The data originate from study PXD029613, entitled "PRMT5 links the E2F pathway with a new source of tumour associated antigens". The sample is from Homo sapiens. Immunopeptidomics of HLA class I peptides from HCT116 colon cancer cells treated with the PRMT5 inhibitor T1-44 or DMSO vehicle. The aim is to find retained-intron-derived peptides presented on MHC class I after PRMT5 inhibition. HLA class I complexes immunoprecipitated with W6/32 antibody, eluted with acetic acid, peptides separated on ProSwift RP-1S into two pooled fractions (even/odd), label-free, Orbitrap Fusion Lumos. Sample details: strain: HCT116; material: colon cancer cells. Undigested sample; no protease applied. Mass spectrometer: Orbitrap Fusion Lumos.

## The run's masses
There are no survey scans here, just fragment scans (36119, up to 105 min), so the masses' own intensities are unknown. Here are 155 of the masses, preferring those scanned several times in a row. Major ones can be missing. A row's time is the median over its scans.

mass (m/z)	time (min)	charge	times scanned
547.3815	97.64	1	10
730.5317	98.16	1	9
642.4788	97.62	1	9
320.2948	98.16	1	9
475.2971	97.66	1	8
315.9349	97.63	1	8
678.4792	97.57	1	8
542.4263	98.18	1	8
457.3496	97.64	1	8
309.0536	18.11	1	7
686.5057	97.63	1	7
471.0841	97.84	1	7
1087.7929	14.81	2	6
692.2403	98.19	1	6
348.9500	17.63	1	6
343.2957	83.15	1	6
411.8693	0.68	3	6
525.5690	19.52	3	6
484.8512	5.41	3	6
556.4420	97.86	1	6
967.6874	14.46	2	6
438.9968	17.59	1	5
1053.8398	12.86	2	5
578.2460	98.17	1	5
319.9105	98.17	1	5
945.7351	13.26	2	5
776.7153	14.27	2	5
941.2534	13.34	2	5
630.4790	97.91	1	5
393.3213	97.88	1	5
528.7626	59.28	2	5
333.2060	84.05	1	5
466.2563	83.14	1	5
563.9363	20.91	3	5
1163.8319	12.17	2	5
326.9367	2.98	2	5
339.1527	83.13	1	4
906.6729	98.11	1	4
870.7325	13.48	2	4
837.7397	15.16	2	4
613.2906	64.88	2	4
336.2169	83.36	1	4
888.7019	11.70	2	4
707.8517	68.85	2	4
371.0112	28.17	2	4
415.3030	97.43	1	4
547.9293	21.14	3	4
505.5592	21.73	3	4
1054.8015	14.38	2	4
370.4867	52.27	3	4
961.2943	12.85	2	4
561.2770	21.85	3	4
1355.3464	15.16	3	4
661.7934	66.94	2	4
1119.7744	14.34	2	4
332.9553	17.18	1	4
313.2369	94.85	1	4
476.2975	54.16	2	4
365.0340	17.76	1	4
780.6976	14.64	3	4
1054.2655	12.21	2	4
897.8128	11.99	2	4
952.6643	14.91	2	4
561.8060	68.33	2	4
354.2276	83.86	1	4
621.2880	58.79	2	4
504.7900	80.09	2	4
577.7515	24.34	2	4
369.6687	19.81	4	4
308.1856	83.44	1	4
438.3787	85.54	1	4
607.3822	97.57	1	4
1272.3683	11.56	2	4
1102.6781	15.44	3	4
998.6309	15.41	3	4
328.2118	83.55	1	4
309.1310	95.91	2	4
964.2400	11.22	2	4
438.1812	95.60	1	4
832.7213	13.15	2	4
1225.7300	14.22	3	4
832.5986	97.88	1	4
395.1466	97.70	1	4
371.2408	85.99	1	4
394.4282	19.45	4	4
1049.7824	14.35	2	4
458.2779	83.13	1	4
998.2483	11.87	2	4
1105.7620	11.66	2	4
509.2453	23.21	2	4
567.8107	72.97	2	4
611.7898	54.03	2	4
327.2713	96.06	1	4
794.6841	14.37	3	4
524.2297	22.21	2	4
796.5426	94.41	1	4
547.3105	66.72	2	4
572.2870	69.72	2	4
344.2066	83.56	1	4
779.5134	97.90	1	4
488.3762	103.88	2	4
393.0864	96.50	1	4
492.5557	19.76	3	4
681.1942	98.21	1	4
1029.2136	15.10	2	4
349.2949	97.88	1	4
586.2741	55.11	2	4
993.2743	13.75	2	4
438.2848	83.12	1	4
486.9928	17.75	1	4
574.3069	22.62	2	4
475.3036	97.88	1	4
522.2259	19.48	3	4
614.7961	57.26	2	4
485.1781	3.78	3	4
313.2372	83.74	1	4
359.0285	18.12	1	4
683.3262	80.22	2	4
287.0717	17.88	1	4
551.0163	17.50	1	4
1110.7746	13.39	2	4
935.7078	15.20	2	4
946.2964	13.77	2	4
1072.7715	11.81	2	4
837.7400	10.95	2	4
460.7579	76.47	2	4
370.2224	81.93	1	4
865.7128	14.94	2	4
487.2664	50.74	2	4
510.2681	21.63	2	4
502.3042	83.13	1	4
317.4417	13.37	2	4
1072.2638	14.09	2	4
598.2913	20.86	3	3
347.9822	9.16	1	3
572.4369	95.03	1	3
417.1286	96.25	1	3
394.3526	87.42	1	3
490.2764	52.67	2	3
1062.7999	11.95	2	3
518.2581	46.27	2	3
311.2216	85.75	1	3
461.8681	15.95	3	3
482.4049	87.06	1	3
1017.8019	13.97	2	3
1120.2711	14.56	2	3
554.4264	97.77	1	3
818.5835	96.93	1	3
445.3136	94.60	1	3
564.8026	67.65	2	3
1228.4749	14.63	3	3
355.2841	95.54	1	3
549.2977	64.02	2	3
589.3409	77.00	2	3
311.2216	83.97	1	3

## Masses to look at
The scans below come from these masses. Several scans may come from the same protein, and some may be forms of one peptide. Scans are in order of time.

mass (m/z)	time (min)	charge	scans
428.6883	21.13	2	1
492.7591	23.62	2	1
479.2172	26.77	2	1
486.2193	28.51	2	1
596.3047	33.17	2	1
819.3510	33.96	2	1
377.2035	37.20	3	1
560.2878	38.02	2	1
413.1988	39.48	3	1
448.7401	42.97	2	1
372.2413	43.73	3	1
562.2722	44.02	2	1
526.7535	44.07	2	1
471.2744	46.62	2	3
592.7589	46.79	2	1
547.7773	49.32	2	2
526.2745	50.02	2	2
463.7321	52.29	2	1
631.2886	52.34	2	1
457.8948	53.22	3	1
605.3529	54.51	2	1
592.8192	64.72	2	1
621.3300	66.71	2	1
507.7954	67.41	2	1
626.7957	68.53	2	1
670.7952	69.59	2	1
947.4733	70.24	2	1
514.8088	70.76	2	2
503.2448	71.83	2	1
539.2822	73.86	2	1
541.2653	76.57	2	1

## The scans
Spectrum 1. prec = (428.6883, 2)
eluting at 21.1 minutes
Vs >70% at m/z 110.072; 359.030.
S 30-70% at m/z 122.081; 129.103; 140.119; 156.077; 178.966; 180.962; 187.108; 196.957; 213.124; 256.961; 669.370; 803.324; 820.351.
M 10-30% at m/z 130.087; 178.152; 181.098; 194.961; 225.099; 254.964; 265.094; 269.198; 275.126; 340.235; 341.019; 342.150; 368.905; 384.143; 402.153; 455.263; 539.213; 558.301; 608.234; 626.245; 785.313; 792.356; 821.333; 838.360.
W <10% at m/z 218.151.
Labelled peaks: none
Interpretation: no reliable match

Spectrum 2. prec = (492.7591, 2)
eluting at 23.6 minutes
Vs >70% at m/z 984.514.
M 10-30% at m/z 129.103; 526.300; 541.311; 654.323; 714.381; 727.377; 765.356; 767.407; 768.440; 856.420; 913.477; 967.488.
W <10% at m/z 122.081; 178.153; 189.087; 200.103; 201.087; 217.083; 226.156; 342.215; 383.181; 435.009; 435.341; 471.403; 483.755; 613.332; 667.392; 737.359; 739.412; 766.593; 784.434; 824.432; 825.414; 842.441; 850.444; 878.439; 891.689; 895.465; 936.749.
Labelled peaks: y6+ 667.392, y7+ 768.440, b2+ 217.083, b6+ 654.323, b7+ 767.407, b8+ 895.465, y2-H2O+ 200.103, y2-NH3+ 201.087, b8-NH3+ 878.439, a2+ 189.087, a7+ 739.412, parent-H2O++ 483.755, parent+ 984.514
Interpretation: SETHKAIQA, probability 0.99

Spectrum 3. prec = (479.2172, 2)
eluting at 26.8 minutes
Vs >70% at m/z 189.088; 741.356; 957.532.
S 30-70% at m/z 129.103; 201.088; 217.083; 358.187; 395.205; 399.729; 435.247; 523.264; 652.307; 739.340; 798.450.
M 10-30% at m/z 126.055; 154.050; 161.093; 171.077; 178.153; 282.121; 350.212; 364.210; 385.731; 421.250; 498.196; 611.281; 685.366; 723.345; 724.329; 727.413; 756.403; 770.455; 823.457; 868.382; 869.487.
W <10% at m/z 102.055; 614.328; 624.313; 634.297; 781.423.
Labelled peaks: y7+ 741.356, b2+ 217.083, b5+ 498.196, b6+ 611.281, b7+ 739.340, b8+ 868.382, y2-H2O+ 201.088, y7-H2O+ 723.345, y7-NH3+ 724.329, a2+ 189.088, int(SGH) 282.121, int(SGHL) 395.205, imm. E 102.055
Interpretation: SESGHLQEA, probability 0.99

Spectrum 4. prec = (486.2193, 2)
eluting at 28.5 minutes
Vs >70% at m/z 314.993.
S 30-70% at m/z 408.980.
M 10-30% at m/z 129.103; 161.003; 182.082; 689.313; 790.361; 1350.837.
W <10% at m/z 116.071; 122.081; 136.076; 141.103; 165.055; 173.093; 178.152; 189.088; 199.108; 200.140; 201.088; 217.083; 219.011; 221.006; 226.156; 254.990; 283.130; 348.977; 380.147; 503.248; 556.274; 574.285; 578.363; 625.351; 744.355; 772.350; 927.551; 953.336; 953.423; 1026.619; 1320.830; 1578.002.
Labelled peaks: y1+ 182.082, y2+ 283.130, b5+ 503.248, b6+ 574.285, b7+ 689.313, b8+ 790.361, y3-H2O+ 380.147, b2-NH3+ 199.108, b6-H2O+ 556.274, b8-H2O+ 772.350, imm. Y 136.076
Interpretation: KSDTAADTY, probability 0.99

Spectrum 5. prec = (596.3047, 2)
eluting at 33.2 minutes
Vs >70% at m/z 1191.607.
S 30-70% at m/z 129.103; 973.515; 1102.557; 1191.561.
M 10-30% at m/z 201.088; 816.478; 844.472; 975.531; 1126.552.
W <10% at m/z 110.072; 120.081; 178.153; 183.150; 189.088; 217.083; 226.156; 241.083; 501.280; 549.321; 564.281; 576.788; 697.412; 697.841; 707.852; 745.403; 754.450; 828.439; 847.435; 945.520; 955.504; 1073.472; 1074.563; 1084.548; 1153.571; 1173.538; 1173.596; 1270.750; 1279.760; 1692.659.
Labelled peaks: y7+ 847.435, y8+ 975.531, b2+ 217.083, b4+ 501.280, b6+ 745.403, b7+ 844.472, b8+ 973.515, b9+ 1102.557, y2-H2O+ 201.088, b8-H2O+ 955.504, b9-H2O+ 1084.548, a2+ 189.088, a7+ 816.478, a8+ 945.520, a9+ 1074.563, parent+ 1191.607, imm. F 120.081
Interpretation: SEKRPFVEEA, probability 0.99

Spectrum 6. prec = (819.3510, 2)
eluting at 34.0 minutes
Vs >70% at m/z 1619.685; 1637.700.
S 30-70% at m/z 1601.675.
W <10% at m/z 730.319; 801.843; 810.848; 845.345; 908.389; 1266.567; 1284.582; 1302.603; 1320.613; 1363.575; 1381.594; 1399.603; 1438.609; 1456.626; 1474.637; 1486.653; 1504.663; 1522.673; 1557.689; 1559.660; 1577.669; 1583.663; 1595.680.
Labelled peaks: y6+ 730.319, y7+ 845.345, y10+ 1320.613, y12+ 1522.673, b7+ 908.389, b10+ 1284.582, b11+ 1399.603, b12+ 1456.626, y10-H2O+ 1302.603, y12-H2O+ 1504.663, b10-H2O+ 1266.567, b11-H2O+ 1381.594, b12-H2O+ 1438.609, parent-NH3++ 810.848, parent+ 1637.700
Interpretation: DSDRYRDGYRDGY, probability 0.99

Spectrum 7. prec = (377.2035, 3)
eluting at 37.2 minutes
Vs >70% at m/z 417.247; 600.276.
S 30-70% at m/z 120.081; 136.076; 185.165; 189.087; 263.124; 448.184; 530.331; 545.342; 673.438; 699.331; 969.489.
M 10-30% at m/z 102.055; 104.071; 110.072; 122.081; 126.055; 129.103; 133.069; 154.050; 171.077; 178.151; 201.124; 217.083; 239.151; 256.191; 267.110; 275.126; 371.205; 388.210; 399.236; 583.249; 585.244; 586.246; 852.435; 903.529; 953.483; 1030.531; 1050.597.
Labelled peaks: y3+ 417.247, y4+ 530.331, y8+ 1030.531, b3+ 371.205, b5+ 600.276, y3-H2O+ 399.236, b2-NH3+ 239.151, b2-NH3++ 120.081, b5-NH3+ 583.249, b7-NH3+ 852.435, imm. E 102.055
Interpretation: VRDNDIREL, probability 0.99

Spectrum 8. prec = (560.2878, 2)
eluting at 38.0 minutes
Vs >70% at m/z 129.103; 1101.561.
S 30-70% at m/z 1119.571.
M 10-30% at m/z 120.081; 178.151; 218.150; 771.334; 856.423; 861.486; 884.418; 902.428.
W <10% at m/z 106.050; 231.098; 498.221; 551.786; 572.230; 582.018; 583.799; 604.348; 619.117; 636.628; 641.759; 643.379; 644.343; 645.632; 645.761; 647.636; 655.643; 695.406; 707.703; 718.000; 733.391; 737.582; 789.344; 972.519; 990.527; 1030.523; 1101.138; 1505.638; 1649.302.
Labelled peaks: y2+ 218.150, y5+ 604.348, y6+ 733.391, y7+ 861.486, y8+ 990.527, b6+ 789.344, b7+ 902.428, b8+ 1030.523, y8-H2O+ 972.519, b4-H2O+ 498.221, b6-H2O+ 771.334, b7-H2O+ 884.418, a2+ 231.098, parent+ 1119.571
Interpretation: EEKESWIKA, probability 0.99

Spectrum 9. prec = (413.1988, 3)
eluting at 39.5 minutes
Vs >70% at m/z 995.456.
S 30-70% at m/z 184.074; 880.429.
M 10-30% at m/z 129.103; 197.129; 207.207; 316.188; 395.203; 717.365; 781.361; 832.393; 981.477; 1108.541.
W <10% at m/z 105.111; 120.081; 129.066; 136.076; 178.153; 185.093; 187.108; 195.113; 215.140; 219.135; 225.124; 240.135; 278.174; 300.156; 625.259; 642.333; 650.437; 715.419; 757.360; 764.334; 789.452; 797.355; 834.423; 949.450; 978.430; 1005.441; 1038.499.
Labelled peaks: y5+ 625.259, y6+ 781.361, y7+ 880.429, y8+ 995.456, y9+ 1108.541, y6-NH3+ 764.334, y8-NH3+ 978.430, b2-H2O+ 225.124, b8-H2O+ 981.477, b9-H2O+ 1038.499, a2+ 215.140, imm. Y 136.076
Interpretation: ELDVRDRDGY, probability 0.99

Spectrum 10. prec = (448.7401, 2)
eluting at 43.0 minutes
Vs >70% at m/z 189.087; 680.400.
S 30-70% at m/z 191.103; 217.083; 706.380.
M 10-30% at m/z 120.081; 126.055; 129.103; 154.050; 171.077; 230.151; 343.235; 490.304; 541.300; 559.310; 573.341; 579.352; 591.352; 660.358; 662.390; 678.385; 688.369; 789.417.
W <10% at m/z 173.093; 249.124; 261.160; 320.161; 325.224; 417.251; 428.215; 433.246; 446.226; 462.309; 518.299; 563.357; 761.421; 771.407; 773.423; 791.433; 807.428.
Labelled peaks: y2+ 191.103, y5+ 579.352, y6+ 680.400, b2+ 217.083, b4+ 446.226, b5+ 559.310, b6+ 706.380, b7+ 807.428, y2-H2O+ 173.093, y3-H2O+ 320.161, y4-H2O+ 433.246, y6-H2O+ 662.390, y7-H2O+ 791.433, b4-H2O+ 428.215, b5-H2O+ 541.300, b6-H2O+ 688.369, b7-H2O+ 789.417, a2+ 189.087, a6+ 678.385, int(TK) 230.151, int(FT) 249.124, int(IF) 261.160, int(TKI-H2O) 325.224, int(TKI) 343.235, int(TKIF) 490.304, imm. F 120.081
Interpretation: SETKIFTA, probability 0.99

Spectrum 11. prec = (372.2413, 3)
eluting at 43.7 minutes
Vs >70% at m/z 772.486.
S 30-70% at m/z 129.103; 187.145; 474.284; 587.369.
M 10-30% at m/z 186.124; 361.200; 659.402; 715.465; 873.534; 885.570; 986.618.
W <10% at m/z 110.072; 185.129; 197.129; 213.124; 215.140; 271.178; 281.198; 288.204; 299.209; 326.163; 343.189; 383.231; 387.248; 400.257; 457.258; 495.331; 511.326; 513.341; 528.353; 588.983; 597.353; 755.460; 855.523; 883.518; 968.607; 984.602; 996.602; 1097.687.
Labelled peaks: y2+ 288.204, y3+ 474.284, y4+ 587.369, y5+ 715.465, y6+ 772.486, y7+ 885.570, y8+ 986.618, b4+ 400.257, b5+ 528.353, y2-NH3+ 271.178, y3-NH3+ 457.258, y6-NH3+ 755.460, y8-H2O+ 968.607, b2-NH3+ 213.124, b4-NH3+ 383.231, b5-NH3+ 511.326, int(GK) 186.124, int(TL-CO) 187.145, int(TL-H2O) 197.129, int(TL) 215.140, int(LGK) 299.209, int(WR) 343.189
Interpretation: KTLGKLWRL, probability 0.99

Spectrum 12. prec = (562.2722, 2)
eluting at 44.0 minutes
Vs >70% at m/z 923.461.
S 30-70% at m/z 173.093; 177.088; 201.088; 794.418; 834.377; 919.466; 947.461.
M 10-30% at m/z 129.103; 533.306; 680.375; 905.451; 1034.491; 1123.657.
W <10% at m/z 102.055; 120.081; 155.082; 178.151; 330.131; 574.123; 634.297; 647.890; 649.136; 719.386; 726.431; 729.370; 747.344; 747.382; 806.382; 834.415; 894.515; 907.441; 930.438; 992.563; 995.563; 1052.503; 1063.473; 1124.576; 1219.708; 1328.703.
Labelled peaks: y2+ 177.088, y5+ 533.306, y6+ 680.375, y7+ 794.418, y8+ 923.461, y9+ 1052.503, b2+ 201.088, b3+ 330.131, b6+ 747.344, b7+ 834.377, b8+ 947.461, b9+ 1034.491, y8-H2O+ 905.451, b8-NH3+ 930.438, a2+ 173.093, a7+ 806.382, a8+ 919.466, imm. E 102.055, imm. F 120.081
Interpretation: AEENFRSISA, probability 0.99

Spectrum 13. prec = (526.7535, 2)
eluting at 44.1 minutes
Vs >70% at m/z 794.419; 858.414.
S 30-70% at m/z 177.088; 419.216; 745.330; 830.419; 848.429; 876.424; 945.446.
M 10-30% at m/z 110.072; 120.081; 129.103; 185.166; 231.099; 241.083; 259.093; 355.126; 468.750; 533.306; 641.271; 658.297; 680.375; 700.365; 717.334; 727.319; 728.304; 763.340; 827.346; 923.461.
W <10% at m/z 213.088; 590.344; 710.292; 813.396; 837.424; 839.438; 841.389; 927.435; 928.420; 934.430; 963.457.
Compared with scan 12, the neutral mass is about 71.04 Da lighter. The peaks in common include that scan's y2+, y5+, y6+, y7+ and y8+. Moved by the same mass: scan 12's b3+ to 259.093 (b2+ here), b7+ to 763.340 (b6+ here), b8+ to 876.424 (b7+ here), b9+ to 963.457 (b8+ here).
Labelled peaks: y2+ 177.088, y5+ 533.306, y6+ 680.375, y7+ 794.419, y8+ 923.461, b2+ 259.093, b6+ 763.340, b7+ 876.424, b8+ 963.457, b2-H2O+ 241.083, b3-H2O+ 355.126, b5-H2O+ 658.297, b6-H2O+ 745.330, b7-H2O+ 858.414, b8-H2O+ 945.446, a2+ 231.099, a7+ 848.429, imm. F 120.081
Interpretation: EENFRSISA, probability 0.99

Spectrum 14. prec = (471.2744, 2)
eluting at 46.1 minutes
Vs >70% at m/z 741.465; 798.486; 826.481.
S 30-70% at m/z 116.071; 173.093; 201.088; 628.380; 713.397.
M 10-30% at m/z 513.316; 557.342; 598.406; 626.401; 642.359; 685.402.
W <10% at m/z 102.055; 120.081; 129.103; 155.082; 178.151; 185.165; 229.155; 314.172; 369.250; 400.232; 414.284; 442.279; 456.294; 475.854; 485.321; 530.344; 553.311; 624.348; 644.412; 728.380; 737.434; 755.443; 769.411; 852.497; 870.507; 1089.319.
Labelled peaks: y1+ 116.071, y2+ 229.155, y4+ 456.294, y5+ 557.342, y6+ 628.380, y7+ 741.465, y8+ 870.507, b2+ 201.088, b3+ 314.172, b6+ 642.359, b7+ 713.397, b8+ 826.481, y8-H2O+ 852.497, b6-H2O+ 624.348, a2+ 173.093, a7+ 685.402, a8+ 798.486, int(ATRA) 400.232, int(LATR) 442.279, imm. E 102.055
Interpretation: AELATRALP, probability 0.65 / AELATRAIP, probability 0.35
Leucine and isoleucine cannot be told apart here.

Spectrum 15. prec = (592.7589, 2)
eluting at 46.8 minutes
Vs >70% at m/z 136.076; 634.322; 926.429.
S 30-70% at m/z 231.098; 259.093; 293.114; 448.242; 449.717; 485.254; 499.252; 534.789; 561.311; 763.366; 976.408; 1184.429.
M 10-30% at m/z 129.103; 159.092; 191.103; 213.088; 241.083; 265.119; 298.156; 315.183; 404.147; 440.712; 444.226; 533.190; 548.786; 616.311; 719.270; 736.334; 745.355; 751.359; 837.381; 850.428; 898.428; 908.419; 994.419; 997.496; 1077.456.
Labelled peaks: y2+ 191.103, y4+ 448.242, y5+ 634.322, y6+ 763.366, y7+ 926.429, b2+ 259.093, b7+ 994.419, y5-H2O+ 616.311, y6-H2O+ 745.355, y7-H2O+ 908.419, b2-H2O+ 241.083, b3-H2O+ 404.147, b4-H2O+ 533.190, b5-H2O+ 719.270, b7-H2O+ 976.408, b8-H2O+ 1077.456, a2+ 231.098, int(EY-CO) 265.119, int(EY) 293.114, int(WK) 315.183, int(EWK) 444.226, imm. Y 136.076, imm. W 159.092
Interpretation: EEYEWKETA, probability 0.99

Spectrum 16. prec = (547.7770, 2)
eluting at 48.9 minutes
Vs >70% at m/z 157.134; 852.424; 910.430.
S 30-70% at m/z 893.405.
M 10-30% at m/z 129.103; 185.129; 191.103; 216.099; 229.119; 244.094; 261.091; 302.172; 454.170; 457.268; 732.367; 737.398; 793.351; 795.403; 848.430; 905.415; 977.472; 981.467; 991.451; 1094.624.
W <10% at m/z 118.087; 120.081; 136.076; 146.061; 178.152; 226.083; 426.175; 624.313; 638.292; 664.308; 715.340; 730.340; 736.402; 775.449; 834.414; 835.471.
Labelled peaks: y1+ 118.087, y4+ 457.268, y7+ 795.403, y8+ 910.430, b2+ 185.129, b6+ 638.292, b8+ 848.430, b9+ 977.472, y2-H2O+ 229.119, y8-NH3+ 893.405, a2+ 157.134, int(DNSH) 454.170
Interpretation: ALDNSHPIEV, probability 0.99

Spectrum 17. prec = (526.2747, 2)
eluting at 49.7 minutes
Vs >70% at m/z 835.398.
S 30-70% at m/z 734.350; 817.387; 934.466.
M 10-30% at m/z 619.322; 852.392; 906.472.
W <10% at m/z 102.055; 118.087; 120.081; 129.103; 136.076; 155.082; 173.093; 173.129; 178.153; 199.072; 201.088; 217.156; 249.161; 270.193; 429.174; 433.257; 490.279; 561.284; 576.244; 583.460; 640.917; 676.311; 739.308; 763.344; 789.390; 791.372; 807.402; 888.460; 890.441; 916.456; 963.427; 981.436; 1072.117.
Labelled peaks: y1+ 118.087, y2+ 217.156, b2+ 270.193, b3+ 433.257, b4+ 490.279, b5+ 619.322, b6+ 734.350, b7+ 835.398, b8+ 934.466, b7-H2O+ 817.387, b8-H2O+ 916.456, a7+ 807.402, a8+ 906.472, imm. E 102.055, imm. Y 136.076
Interpretation: RLYGEDTVV, probability 0.99

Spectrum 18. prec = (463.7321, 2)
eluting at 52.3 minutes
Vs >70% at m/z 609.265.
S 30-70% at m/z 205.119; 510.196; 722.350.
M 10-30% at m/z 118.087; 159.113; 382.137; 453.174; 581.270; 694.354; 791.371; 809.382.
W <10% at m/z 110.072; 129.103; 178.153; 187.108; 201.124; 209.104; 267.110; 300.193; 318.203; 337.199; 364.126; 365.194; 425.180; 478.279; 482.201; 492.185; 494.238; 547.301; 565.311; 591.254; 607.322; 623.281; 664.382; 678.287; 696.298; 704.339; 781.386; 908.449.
Labelled peaks: y1+ 118.087, y2+ 205.119, y3+ 318.203, b3+ 382.137, b4+ 453.174, b5+ 510.196, b6+ 609.265, b7+ 722.350, b8+ 809.382, y2-H2O+ 187.108, y3-H2O+ 300.193, y7-H2O+ 664.382, b3-H2O+ 364.126, b5-H2O+ 492.185, b6-H2O+ 591.254, b7-H2O+ 704.339, b8-H2O+ 791.371, a4+ 425.180, a5+ 482.201, a6+ 581.270, a7+ 694.354, a8+ 781.386, int(IS) 201.124, int(HA) 209.104, int(EH) 267.110, int(HAGV) 365.194, imm. H 110.072
Interpretation: DEHAGVISV, probability 0.99

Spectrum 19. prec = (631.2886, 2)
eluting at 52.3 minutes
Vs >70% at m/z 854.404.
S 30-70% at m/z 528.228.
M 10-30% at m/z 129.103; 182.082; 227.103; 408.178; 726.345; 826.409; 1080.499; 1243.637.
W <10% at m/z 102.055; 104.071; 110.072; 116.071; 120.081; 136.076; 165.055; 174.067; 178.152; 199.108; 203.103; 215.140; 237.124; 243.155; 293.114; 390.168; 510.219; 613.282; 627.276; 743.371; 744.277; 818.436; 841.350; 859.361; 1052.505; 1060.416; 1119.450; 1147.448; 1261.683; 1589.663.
Labelled peaks: y1+ 182.082, y3+ 408.178, b5+ 627.276, b6+ 726.345, b7+ 854.404, b9+ 1080.499, y2-H2O+ 293.114, y3-H2O+ 390.168, a7+ 826.409, a9+ 1052.505, int(PE-CO) 199.108, int(PE) 227.103, imm. E 102.055, imm. Y 136.076
Interpretation: (pyro)-QTEERVQPEY, probability 0.90

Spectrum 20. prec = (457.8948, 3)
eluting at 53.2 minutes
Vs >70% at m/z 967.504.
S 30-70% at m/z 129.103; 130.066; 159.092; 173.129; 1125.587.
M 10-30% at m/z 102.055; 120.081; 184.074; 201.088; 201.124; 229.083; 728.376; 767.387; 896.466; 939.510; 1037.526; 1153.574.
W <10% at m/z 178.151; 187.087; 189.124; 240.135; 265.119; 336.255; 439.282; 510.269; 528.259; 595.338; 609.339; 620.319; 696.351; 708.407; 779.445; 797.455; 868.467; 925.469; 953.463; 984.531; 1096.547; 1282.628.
Labelled peaks: b2+ 201.124, b6+ 728.376, b8+ 896.466, b9+ 967.504, b10+ 1153.574, b11+ 1282.628, y2-H2O+ 201.088, b5-H2O+ 595.338, a2+ 173.129, a8+ 868.467, a9+ 939.510, a10+ 1125.587, int(PAA) 240.135, int(FKHD) 528.259, imm. E 102.055, imm. F 120.081, imm. W 159.092
Interpretation: SLFKHDPAAWEA, probability 0.99

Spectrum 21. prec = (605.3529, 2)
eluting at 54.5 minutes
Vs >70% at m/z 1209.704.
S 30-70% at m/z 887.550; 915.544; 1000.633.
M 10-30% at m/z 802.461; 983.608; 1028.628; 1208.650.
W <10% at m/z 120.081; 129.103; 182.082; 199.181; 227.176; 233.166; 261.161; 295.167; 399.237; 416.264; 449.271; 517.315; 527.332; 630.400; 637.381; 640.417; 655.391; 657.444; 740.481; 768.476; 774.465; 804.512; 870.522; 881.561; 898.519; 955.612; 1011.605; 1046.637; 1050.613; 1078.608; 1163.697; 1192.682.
Labelled peaks: y1+ 182.082, y2+ 295.167, b3+ 399.237, b4+ 527.332, b5+ 655.391, b6+ 802.461, b7+ 915.544, b8+ 1028.628, b5-H2O+ 637.381, b7-NH3+ 898.519, b7-H2O++ 449.271, b8-NH3+ 1011.605, a6+ 774.465, a7+ 887.550, a8+ 1000.633, parent+ 1209.704, int(KQFL) 517.315, imm. F 120.081
Interpretation: RIEKQFLLY, probability 0.99

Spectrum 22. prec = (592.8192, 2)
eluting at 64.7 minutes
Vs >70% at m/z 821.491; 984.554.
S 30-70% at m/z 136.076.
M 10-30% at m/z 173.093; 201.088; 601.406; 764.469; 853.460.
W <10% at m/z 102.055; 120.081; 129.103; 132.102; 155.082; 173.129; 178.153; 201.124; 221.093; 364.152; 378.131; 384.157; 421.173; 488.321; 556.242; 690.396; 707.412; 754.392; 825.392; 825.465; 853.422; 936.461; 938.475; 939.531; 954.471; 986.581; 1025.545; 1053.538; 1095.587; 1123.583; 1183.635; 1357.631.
Labelled peaks: y1+ 132.102, y4+ 488.321, y5+ 601.406, y6+ 764.469, y7+ 821.491, y8+ 984.554, b2+ 201.088, b3+ 364.152, b4+ 421.173, b7+ 853.422, b8+ 954.471, b9+ 1053.538, y9-H2O+ 1095.587, b8-H2O+ 936.461, a2+ 173.093, a9+ 1025.545, int(TV-CO) 173.129, int(TV) 201.124, int(YG) 221.093, int(YGY) 384.157, imm. E 102.055, imm. Y 136.076
Interpretation: AEYGYIRTVL, probability 0.99

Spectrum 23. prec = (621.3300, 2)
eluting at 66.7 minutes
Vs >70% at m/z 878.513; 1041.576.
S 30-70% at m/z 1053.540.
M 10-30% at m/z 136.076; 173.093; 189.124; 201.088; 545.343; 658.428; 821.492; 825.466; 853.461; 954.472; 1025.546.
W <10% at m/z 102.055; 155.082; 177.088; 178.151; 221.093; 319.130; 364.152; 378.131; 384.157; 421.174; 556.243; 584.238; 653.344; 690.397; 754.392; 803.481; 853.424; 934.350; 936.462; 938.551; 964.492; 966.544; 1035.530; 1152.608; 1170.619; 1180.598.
Relative to scan 22, this peptide measures about 57.02 Da heavier. Shared peaks include that scan's b2+, b3+, b4+, b7+, b8+ and b9+. Shifted by that mass: scan 22's y1+ to 189.124 (y2+ here), y4+ to 545.343 (y5+ here), y5+ to 658.428 (y6+ here), y6+ to 821.492 (y7+ here), y7+ to 878.513 (y8+ here).
Labelled peaks: y2+ 189.124, y5+ 545.343, y6+ 658.428, y7+ 821.492, y8+ 878.513, y9+ 1041.576, y10+ 1170.619, b2+ 201.088, b3+ 364.152, b4+ 421.174, b5+ 584.238, b7+ 853.424, b8+ 954.472, b9+ 1053.540, y7-H2O+ 803.481, y10-H2O+ 1152.608, b8-H2O+ 936.462, b9-H2O+ 1035.530, a2+ 173.093, a5+ 556.243, a9+ 1025.546, int(YG) 221.093, int(YGY) 384.157, imm. E 102.055, imm. Y 136.076
Interpretation: AEYGYIRTVLG, probability 0.99

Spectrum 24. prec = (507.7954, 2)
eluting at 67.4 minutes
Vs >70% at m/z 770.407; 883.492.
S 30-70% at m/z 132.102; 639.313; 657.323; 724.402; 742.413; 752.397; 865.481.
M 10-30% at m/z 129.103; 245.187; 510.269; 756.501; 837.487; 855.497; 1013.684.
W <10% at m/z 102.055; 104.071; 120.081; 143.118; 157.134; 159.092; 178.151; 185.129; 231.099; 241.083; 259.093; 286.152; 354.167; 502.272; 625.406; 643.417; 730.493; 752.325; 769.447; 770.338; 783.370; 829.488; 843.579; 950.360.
Labelled peaks: y1+ 132.102, y2+ 245.187, y5+ 643.417, y6+ 756.501, b2+ 259.093, b5+ 657.323, b6+ 770.407, b7+ 883.492, y5-H2O+ 625.406, b2-H2O+ 241.083, b3-H2O+ 354.167, b4-H2O+ 510.269, b5-H2O+ 639.313, b6-H2O+ 752.397, b7-H2O+ 865.481, a1+ 102.055, a2+ 231.099, a6+ 742.413, a7+ 855.497, int(RE) 286.152
Interpretation: EEIREILL, probability 0.99

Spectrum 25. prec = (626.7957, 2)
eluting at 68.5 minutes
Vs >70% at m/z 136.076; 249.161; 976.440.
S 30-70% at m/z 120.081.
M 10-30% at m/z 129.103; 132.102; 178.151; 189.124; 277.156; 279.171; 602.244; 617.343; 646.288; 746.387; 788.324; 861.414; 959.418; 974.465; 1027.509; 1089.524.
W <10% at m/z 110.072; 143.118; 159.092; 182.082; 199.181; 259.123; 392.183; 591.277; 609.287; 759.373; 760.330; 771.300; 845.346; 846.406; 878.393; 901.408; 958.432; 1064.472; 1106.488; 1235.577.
Labelled peaks: y1+ 132.102, y2+ 189.124, y5+ 617.343, y6+ 746.387, y7+ 861.414, y8+ 976.440, y9+ 1089.524, b2+ 277.156, b3+ 392.183, b7+ 878.393, b8+ 1064.472, y8-H2O+ 958.432, y8-NH3+ 959.418, a2+ 249.161, imm. Y 136.076, imm. W 159.092
Interpretation: YLDDEKNWGL, probability 0.99

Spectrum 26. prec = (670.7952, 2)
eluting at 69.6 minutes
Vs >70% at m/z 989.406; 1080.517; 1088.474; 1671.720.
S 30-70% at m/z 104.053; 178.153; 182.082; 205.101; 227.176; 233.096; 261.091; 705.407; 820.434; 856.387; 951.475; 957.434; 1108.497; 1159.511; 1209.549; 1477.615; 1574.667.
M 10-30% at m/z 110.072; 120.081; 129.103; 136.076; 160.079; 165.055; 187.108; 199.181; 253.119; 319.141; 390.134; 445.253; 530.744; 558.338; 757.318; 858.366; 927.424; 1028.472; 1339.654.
Labelled peaks: y1+ 182.082, y2+ 253.119, y9+ 1108.497, y10+ 1209.549, b2+ 233.096, b8+ 989.406, b9+ 1088.474, b10+ 1159.511, a2+ 205.101, imm. M 104.053, imm. H 110.072, imm. F 120.081, imm. Y 136.076
Interpretation: MTDEIFHDVAY, probability 0.99

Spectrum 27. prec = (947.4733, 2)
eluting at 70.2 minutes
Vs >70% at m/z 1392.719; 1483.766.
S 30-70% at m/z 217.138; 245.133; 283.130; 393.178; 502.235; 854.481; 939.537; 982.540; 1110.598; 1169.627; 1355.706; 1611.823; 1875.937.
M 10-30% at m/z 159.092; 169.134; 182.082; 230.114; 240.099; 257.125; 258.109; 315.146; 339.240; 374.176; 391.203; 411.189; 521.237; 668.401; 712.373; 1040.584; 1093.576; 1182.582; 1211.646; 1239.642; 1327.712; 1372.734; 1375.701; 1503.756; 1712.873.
Labelled peaks: y1+ 182.082, y2+ 283.130, y3+ 411.189, y9+ 1182.582, y11+ 1392.719, b2+ 245.133, b3+ 374.176, b4+ 502.235, b6+ 712.373, b8+ 939.537, b9+ 1040.584, b10+ 1169.627, b11+ 1355.706, b12+ 1483.766, b13+ 1611.823, b14+ 1712.873, y3-H2O+ 393.178, y4-H2O+ 521.237, y11-NH3+ 1375.701, y12-NH3+ 1503.756, a2+ 217.138, a11+ 1327.712, int(QT) 230.114, int(EQ-H2O) 240.099, int(QQ) 257.125, int(EQ) 258.109, int(WQ) 315.146, int(PIK) 339.240, int(PIKVTE) 668.401, imm. W 159.092
Interpretation: LMEQPIKVTEWQQTY, probability 0.99

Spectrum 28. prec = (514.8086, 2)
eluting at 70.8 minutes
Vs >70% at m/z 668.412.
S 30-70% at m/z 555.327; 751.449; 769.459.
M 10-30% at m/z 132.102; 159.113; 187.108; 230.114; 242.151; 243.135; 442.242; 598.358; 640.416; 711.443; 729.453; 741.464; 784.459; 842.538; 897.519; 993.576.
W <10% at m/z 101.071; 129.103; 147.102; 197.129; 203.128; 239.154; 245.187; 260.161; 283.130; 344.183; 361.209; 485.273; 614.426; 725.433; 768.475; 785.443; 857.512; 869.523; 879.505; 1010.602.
Labelled peaks: y1+ 132.102, y2+ 260.161, y3+ 361.209, b5+ 555.327, b6+ 668.412, b7+ 769.459, b8+ 897.519, y2-H2O+ 242.151, y2-NH3+ 243.135, y3-NH3+ 344.183, b7-H2O+ 751.449, b8-H2O+ 879.505, a6+ 640.416, a7+ 741.464, a8+ 869.523, int(TQ) 230.114, imm. Q 101.071
Interpretation: EGLRVLTQL, probability 0.98

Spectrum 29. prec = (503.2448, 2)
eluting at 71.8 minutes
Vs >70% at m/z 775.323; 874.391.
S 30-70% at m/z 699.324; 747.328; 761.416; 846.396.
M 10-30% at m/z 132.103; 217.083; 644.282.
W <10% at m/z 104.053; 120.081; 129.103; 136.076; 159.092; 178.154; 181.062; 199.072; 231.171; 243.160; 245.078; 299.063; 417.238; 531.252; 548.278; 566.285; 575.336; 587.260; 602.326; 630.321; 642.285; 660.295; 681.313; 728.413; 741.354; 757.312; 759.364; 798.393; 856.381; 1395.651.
Labelled peaks: y1+ 132.103, y2+ 231.171, y5+ 575.336, y6+ 761.416, b2+ 245.078, b4+ 587.260, b5+ 644.282, b6+ 775.323, b7+ 874.391, b6-H2O+ 757.312, b7-H2O+ 856.381, a2+ 217.083, a6+ 747.328, a7+ 846.396, int(WRGM) 531.252, imm. M 104.053, imm. W 159.092
Interpretation: DEWRGMVL, probability 0.99

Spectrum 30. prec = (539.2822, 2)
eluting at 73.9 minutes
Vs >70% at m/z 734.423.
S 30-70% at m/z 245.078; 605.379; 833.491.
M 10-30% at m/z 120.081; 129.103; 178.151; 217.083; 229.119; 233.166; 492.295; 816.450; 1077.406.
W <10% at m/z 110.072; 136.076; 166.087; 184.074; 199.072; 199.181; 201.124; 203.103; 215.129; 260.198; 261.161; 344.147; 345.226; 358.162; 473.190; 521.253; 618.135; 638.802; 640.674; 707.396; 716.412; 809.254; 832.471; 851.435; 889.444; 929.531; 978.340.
Labelled peaks: y3+ 345.226, y4+ 492.295, y5+ 605.379, y6+ 734.423, y7+ 833.491, b2+ 245.078, b3+ 344.147, b4+ 473.190, b7+ 889.444, y6-H2O+ 716.412, a2+ 217.083, int(EV-CO) 201.124, int(EV) 229.119, int(LF-CO) 233.166, int(LF) 261.161, int(EVE) 358.162, imm. F 120.081
Interpretation: DEVELFRAV, probability 0.99

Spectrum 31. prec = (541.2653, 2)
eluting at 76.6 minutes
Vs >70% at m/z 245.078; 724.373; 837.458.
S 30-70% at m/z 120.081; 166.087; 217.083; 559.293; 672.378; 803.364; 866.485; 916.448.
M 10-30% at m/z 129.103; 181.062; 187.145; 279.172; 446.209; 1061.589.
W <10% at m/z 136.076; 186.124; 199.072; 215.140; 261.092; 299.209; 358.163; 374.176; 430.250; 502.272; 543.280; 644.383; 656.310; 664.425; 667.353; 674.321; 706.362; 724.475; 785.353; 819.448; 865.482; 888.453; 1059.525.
Labelled peaks: y1+ 166.087, y2+ 279.172, y5+ 667.353, y6+ 724.373, y7+ 837.458, b2+ 245.078, b3+ 358.163, b5+ 543.280, b6+ 674.321, b7+ 803.364, b8+ 916.448, y6-H2O+ 706.362, y7-H2O+ 819.448, b6-H2O+ 656.310, b7-H2O+ 785.353, a2+ 217.083, a8+ 888.453, int(GK) 186.124, int(ME) 261.092, int(IGK) 299.209, int(MEL) 374.176, int(IGKM) 430.250, int(GKME) 446.209, int(KMEL) 502.272, imm. F 120.081
Interpretation: DEIGKMELF, probability 0.99

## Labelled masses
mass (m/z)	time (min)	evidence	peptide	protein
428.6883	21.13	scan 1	unknown	-
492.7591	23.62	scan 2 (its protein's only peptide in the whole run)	SETHKAIQA	PUF60 (rests on one peptide)
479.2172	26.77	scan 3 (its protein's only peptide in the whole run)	SESGHLQEA	ERCC6 (rests on one peptide)
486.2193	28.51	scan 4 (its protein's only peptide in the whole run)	KSDTAADTY	TIAM1 (rests on one peptide)
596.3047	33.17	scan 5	SEKRPFVEEA	SOX9 (or a close relative)
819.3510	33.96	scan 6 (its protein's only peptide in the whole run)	DSDRYRDGYRDGY	EIF4B (rests on one peptide)
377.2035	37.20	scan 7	VRDNDIREL	TCP11L2
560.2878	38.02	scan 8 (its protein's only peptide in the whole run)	EEKESWIKA	PLEKHO2 (rests on one peptide)
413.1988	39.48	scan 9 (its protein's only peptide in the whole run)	ELDVRDRDGY	ESPN (rests on one peptide)
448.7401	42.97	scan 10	SETKIFTA	UBAP2L
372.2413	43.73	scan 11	KTLGKLWRL	SOX9 (or a close relative)
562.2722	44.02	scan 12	AEENFRSISA	TTC39A
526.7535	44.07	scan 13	EENFRSISA	TTC39A
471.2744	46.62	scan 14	AELATRALP (I or L uncertain)	JUP (or a close relative)
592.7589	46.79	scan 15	EEYEWKETA	SLC4A7
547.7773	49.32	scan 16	ALDNSHPIEV	NPEPPS (or a close relative)
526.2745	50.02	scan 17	RLYGEDTVV	IP6K2
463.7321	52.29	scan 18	DEHAGVISV	LAMTOR5
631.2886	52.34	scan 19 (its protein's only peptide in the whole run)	(pyro)-QTEERVQPEY	RGP1 (rests on one peptide)
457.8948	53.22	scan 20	SLFKHDPAAWEA	JUP
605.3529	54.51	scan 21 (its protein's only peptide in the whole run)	RIEKQFLLY	VMP1 (rests on one peptide)
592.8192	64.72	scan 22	AEYGYIRTVL	PKP2
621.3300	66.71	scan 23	AEYGYIRTVLG	PKP2
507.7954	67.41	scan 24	EEIREILL	TCP11L2
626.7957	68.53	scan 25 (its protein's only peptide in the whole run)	YLDDEKNWGL	ORM2 (rests on one peptide)
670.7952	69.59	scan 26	MTDEIFHDVAY	SLC4A7 (or a close relative)
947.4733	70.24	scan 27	LMEQPIKVTEWQQTY	JUP
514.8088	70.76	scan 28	EGLRVLTQL	CYP4F8
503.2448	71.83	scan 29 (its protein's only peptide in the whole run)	DEWRGMVL	SPIN1 (or a close relative) (rests on one peptide)
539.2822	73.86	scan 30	DEVELFRAV	TTC39A
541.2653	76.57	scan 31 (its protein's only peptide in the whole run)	DEIGKMELF	NTPCR (rests on one peptide)

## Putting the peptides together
- Scans 5 and 11: 2 peptides of Transcription factor SOX-9 (SOX9, P48436). These scans cover residues 137-145 and 149-158 of its 509 residues. Each could also come from a close relative.
- Scans 7 and 24: 2 peptides of T-complex protein 11-like protein 2 (TCP11L2, Q8N4U5). These scans cover residues 134-141 and 193-201 of its 519 residues.
- Scans 12, 13 and 30: 3 peptides of Tetratricopeptide repeat protein 39A (TTC39A, Q5SRH9). These scans cover residues 412-420 and 524-533 of its 613 residues.
- Scans 14, 20 and 27: 3 peptides of Junction plakoglobin (JUP, P14923). These scans cover residues 6-20, 137-145 and 671-682 of its 745 residues. 1 of the peptides could also come from a close relative.
- Scans 15 and 26: 2 peptides of Sodium bicarbonate cotransporter 3 (SLC4A7, Q9Y6M7). These scans cover residues 125-133 and 492-502 of its 1214 residues. 1 of the peptides could also come from a close relative.
- Scans 22 and 23: 2 peptides of Plakophilin-2 (PKP2, Q99959). These scans cover residues 8-18 of its 881 residues.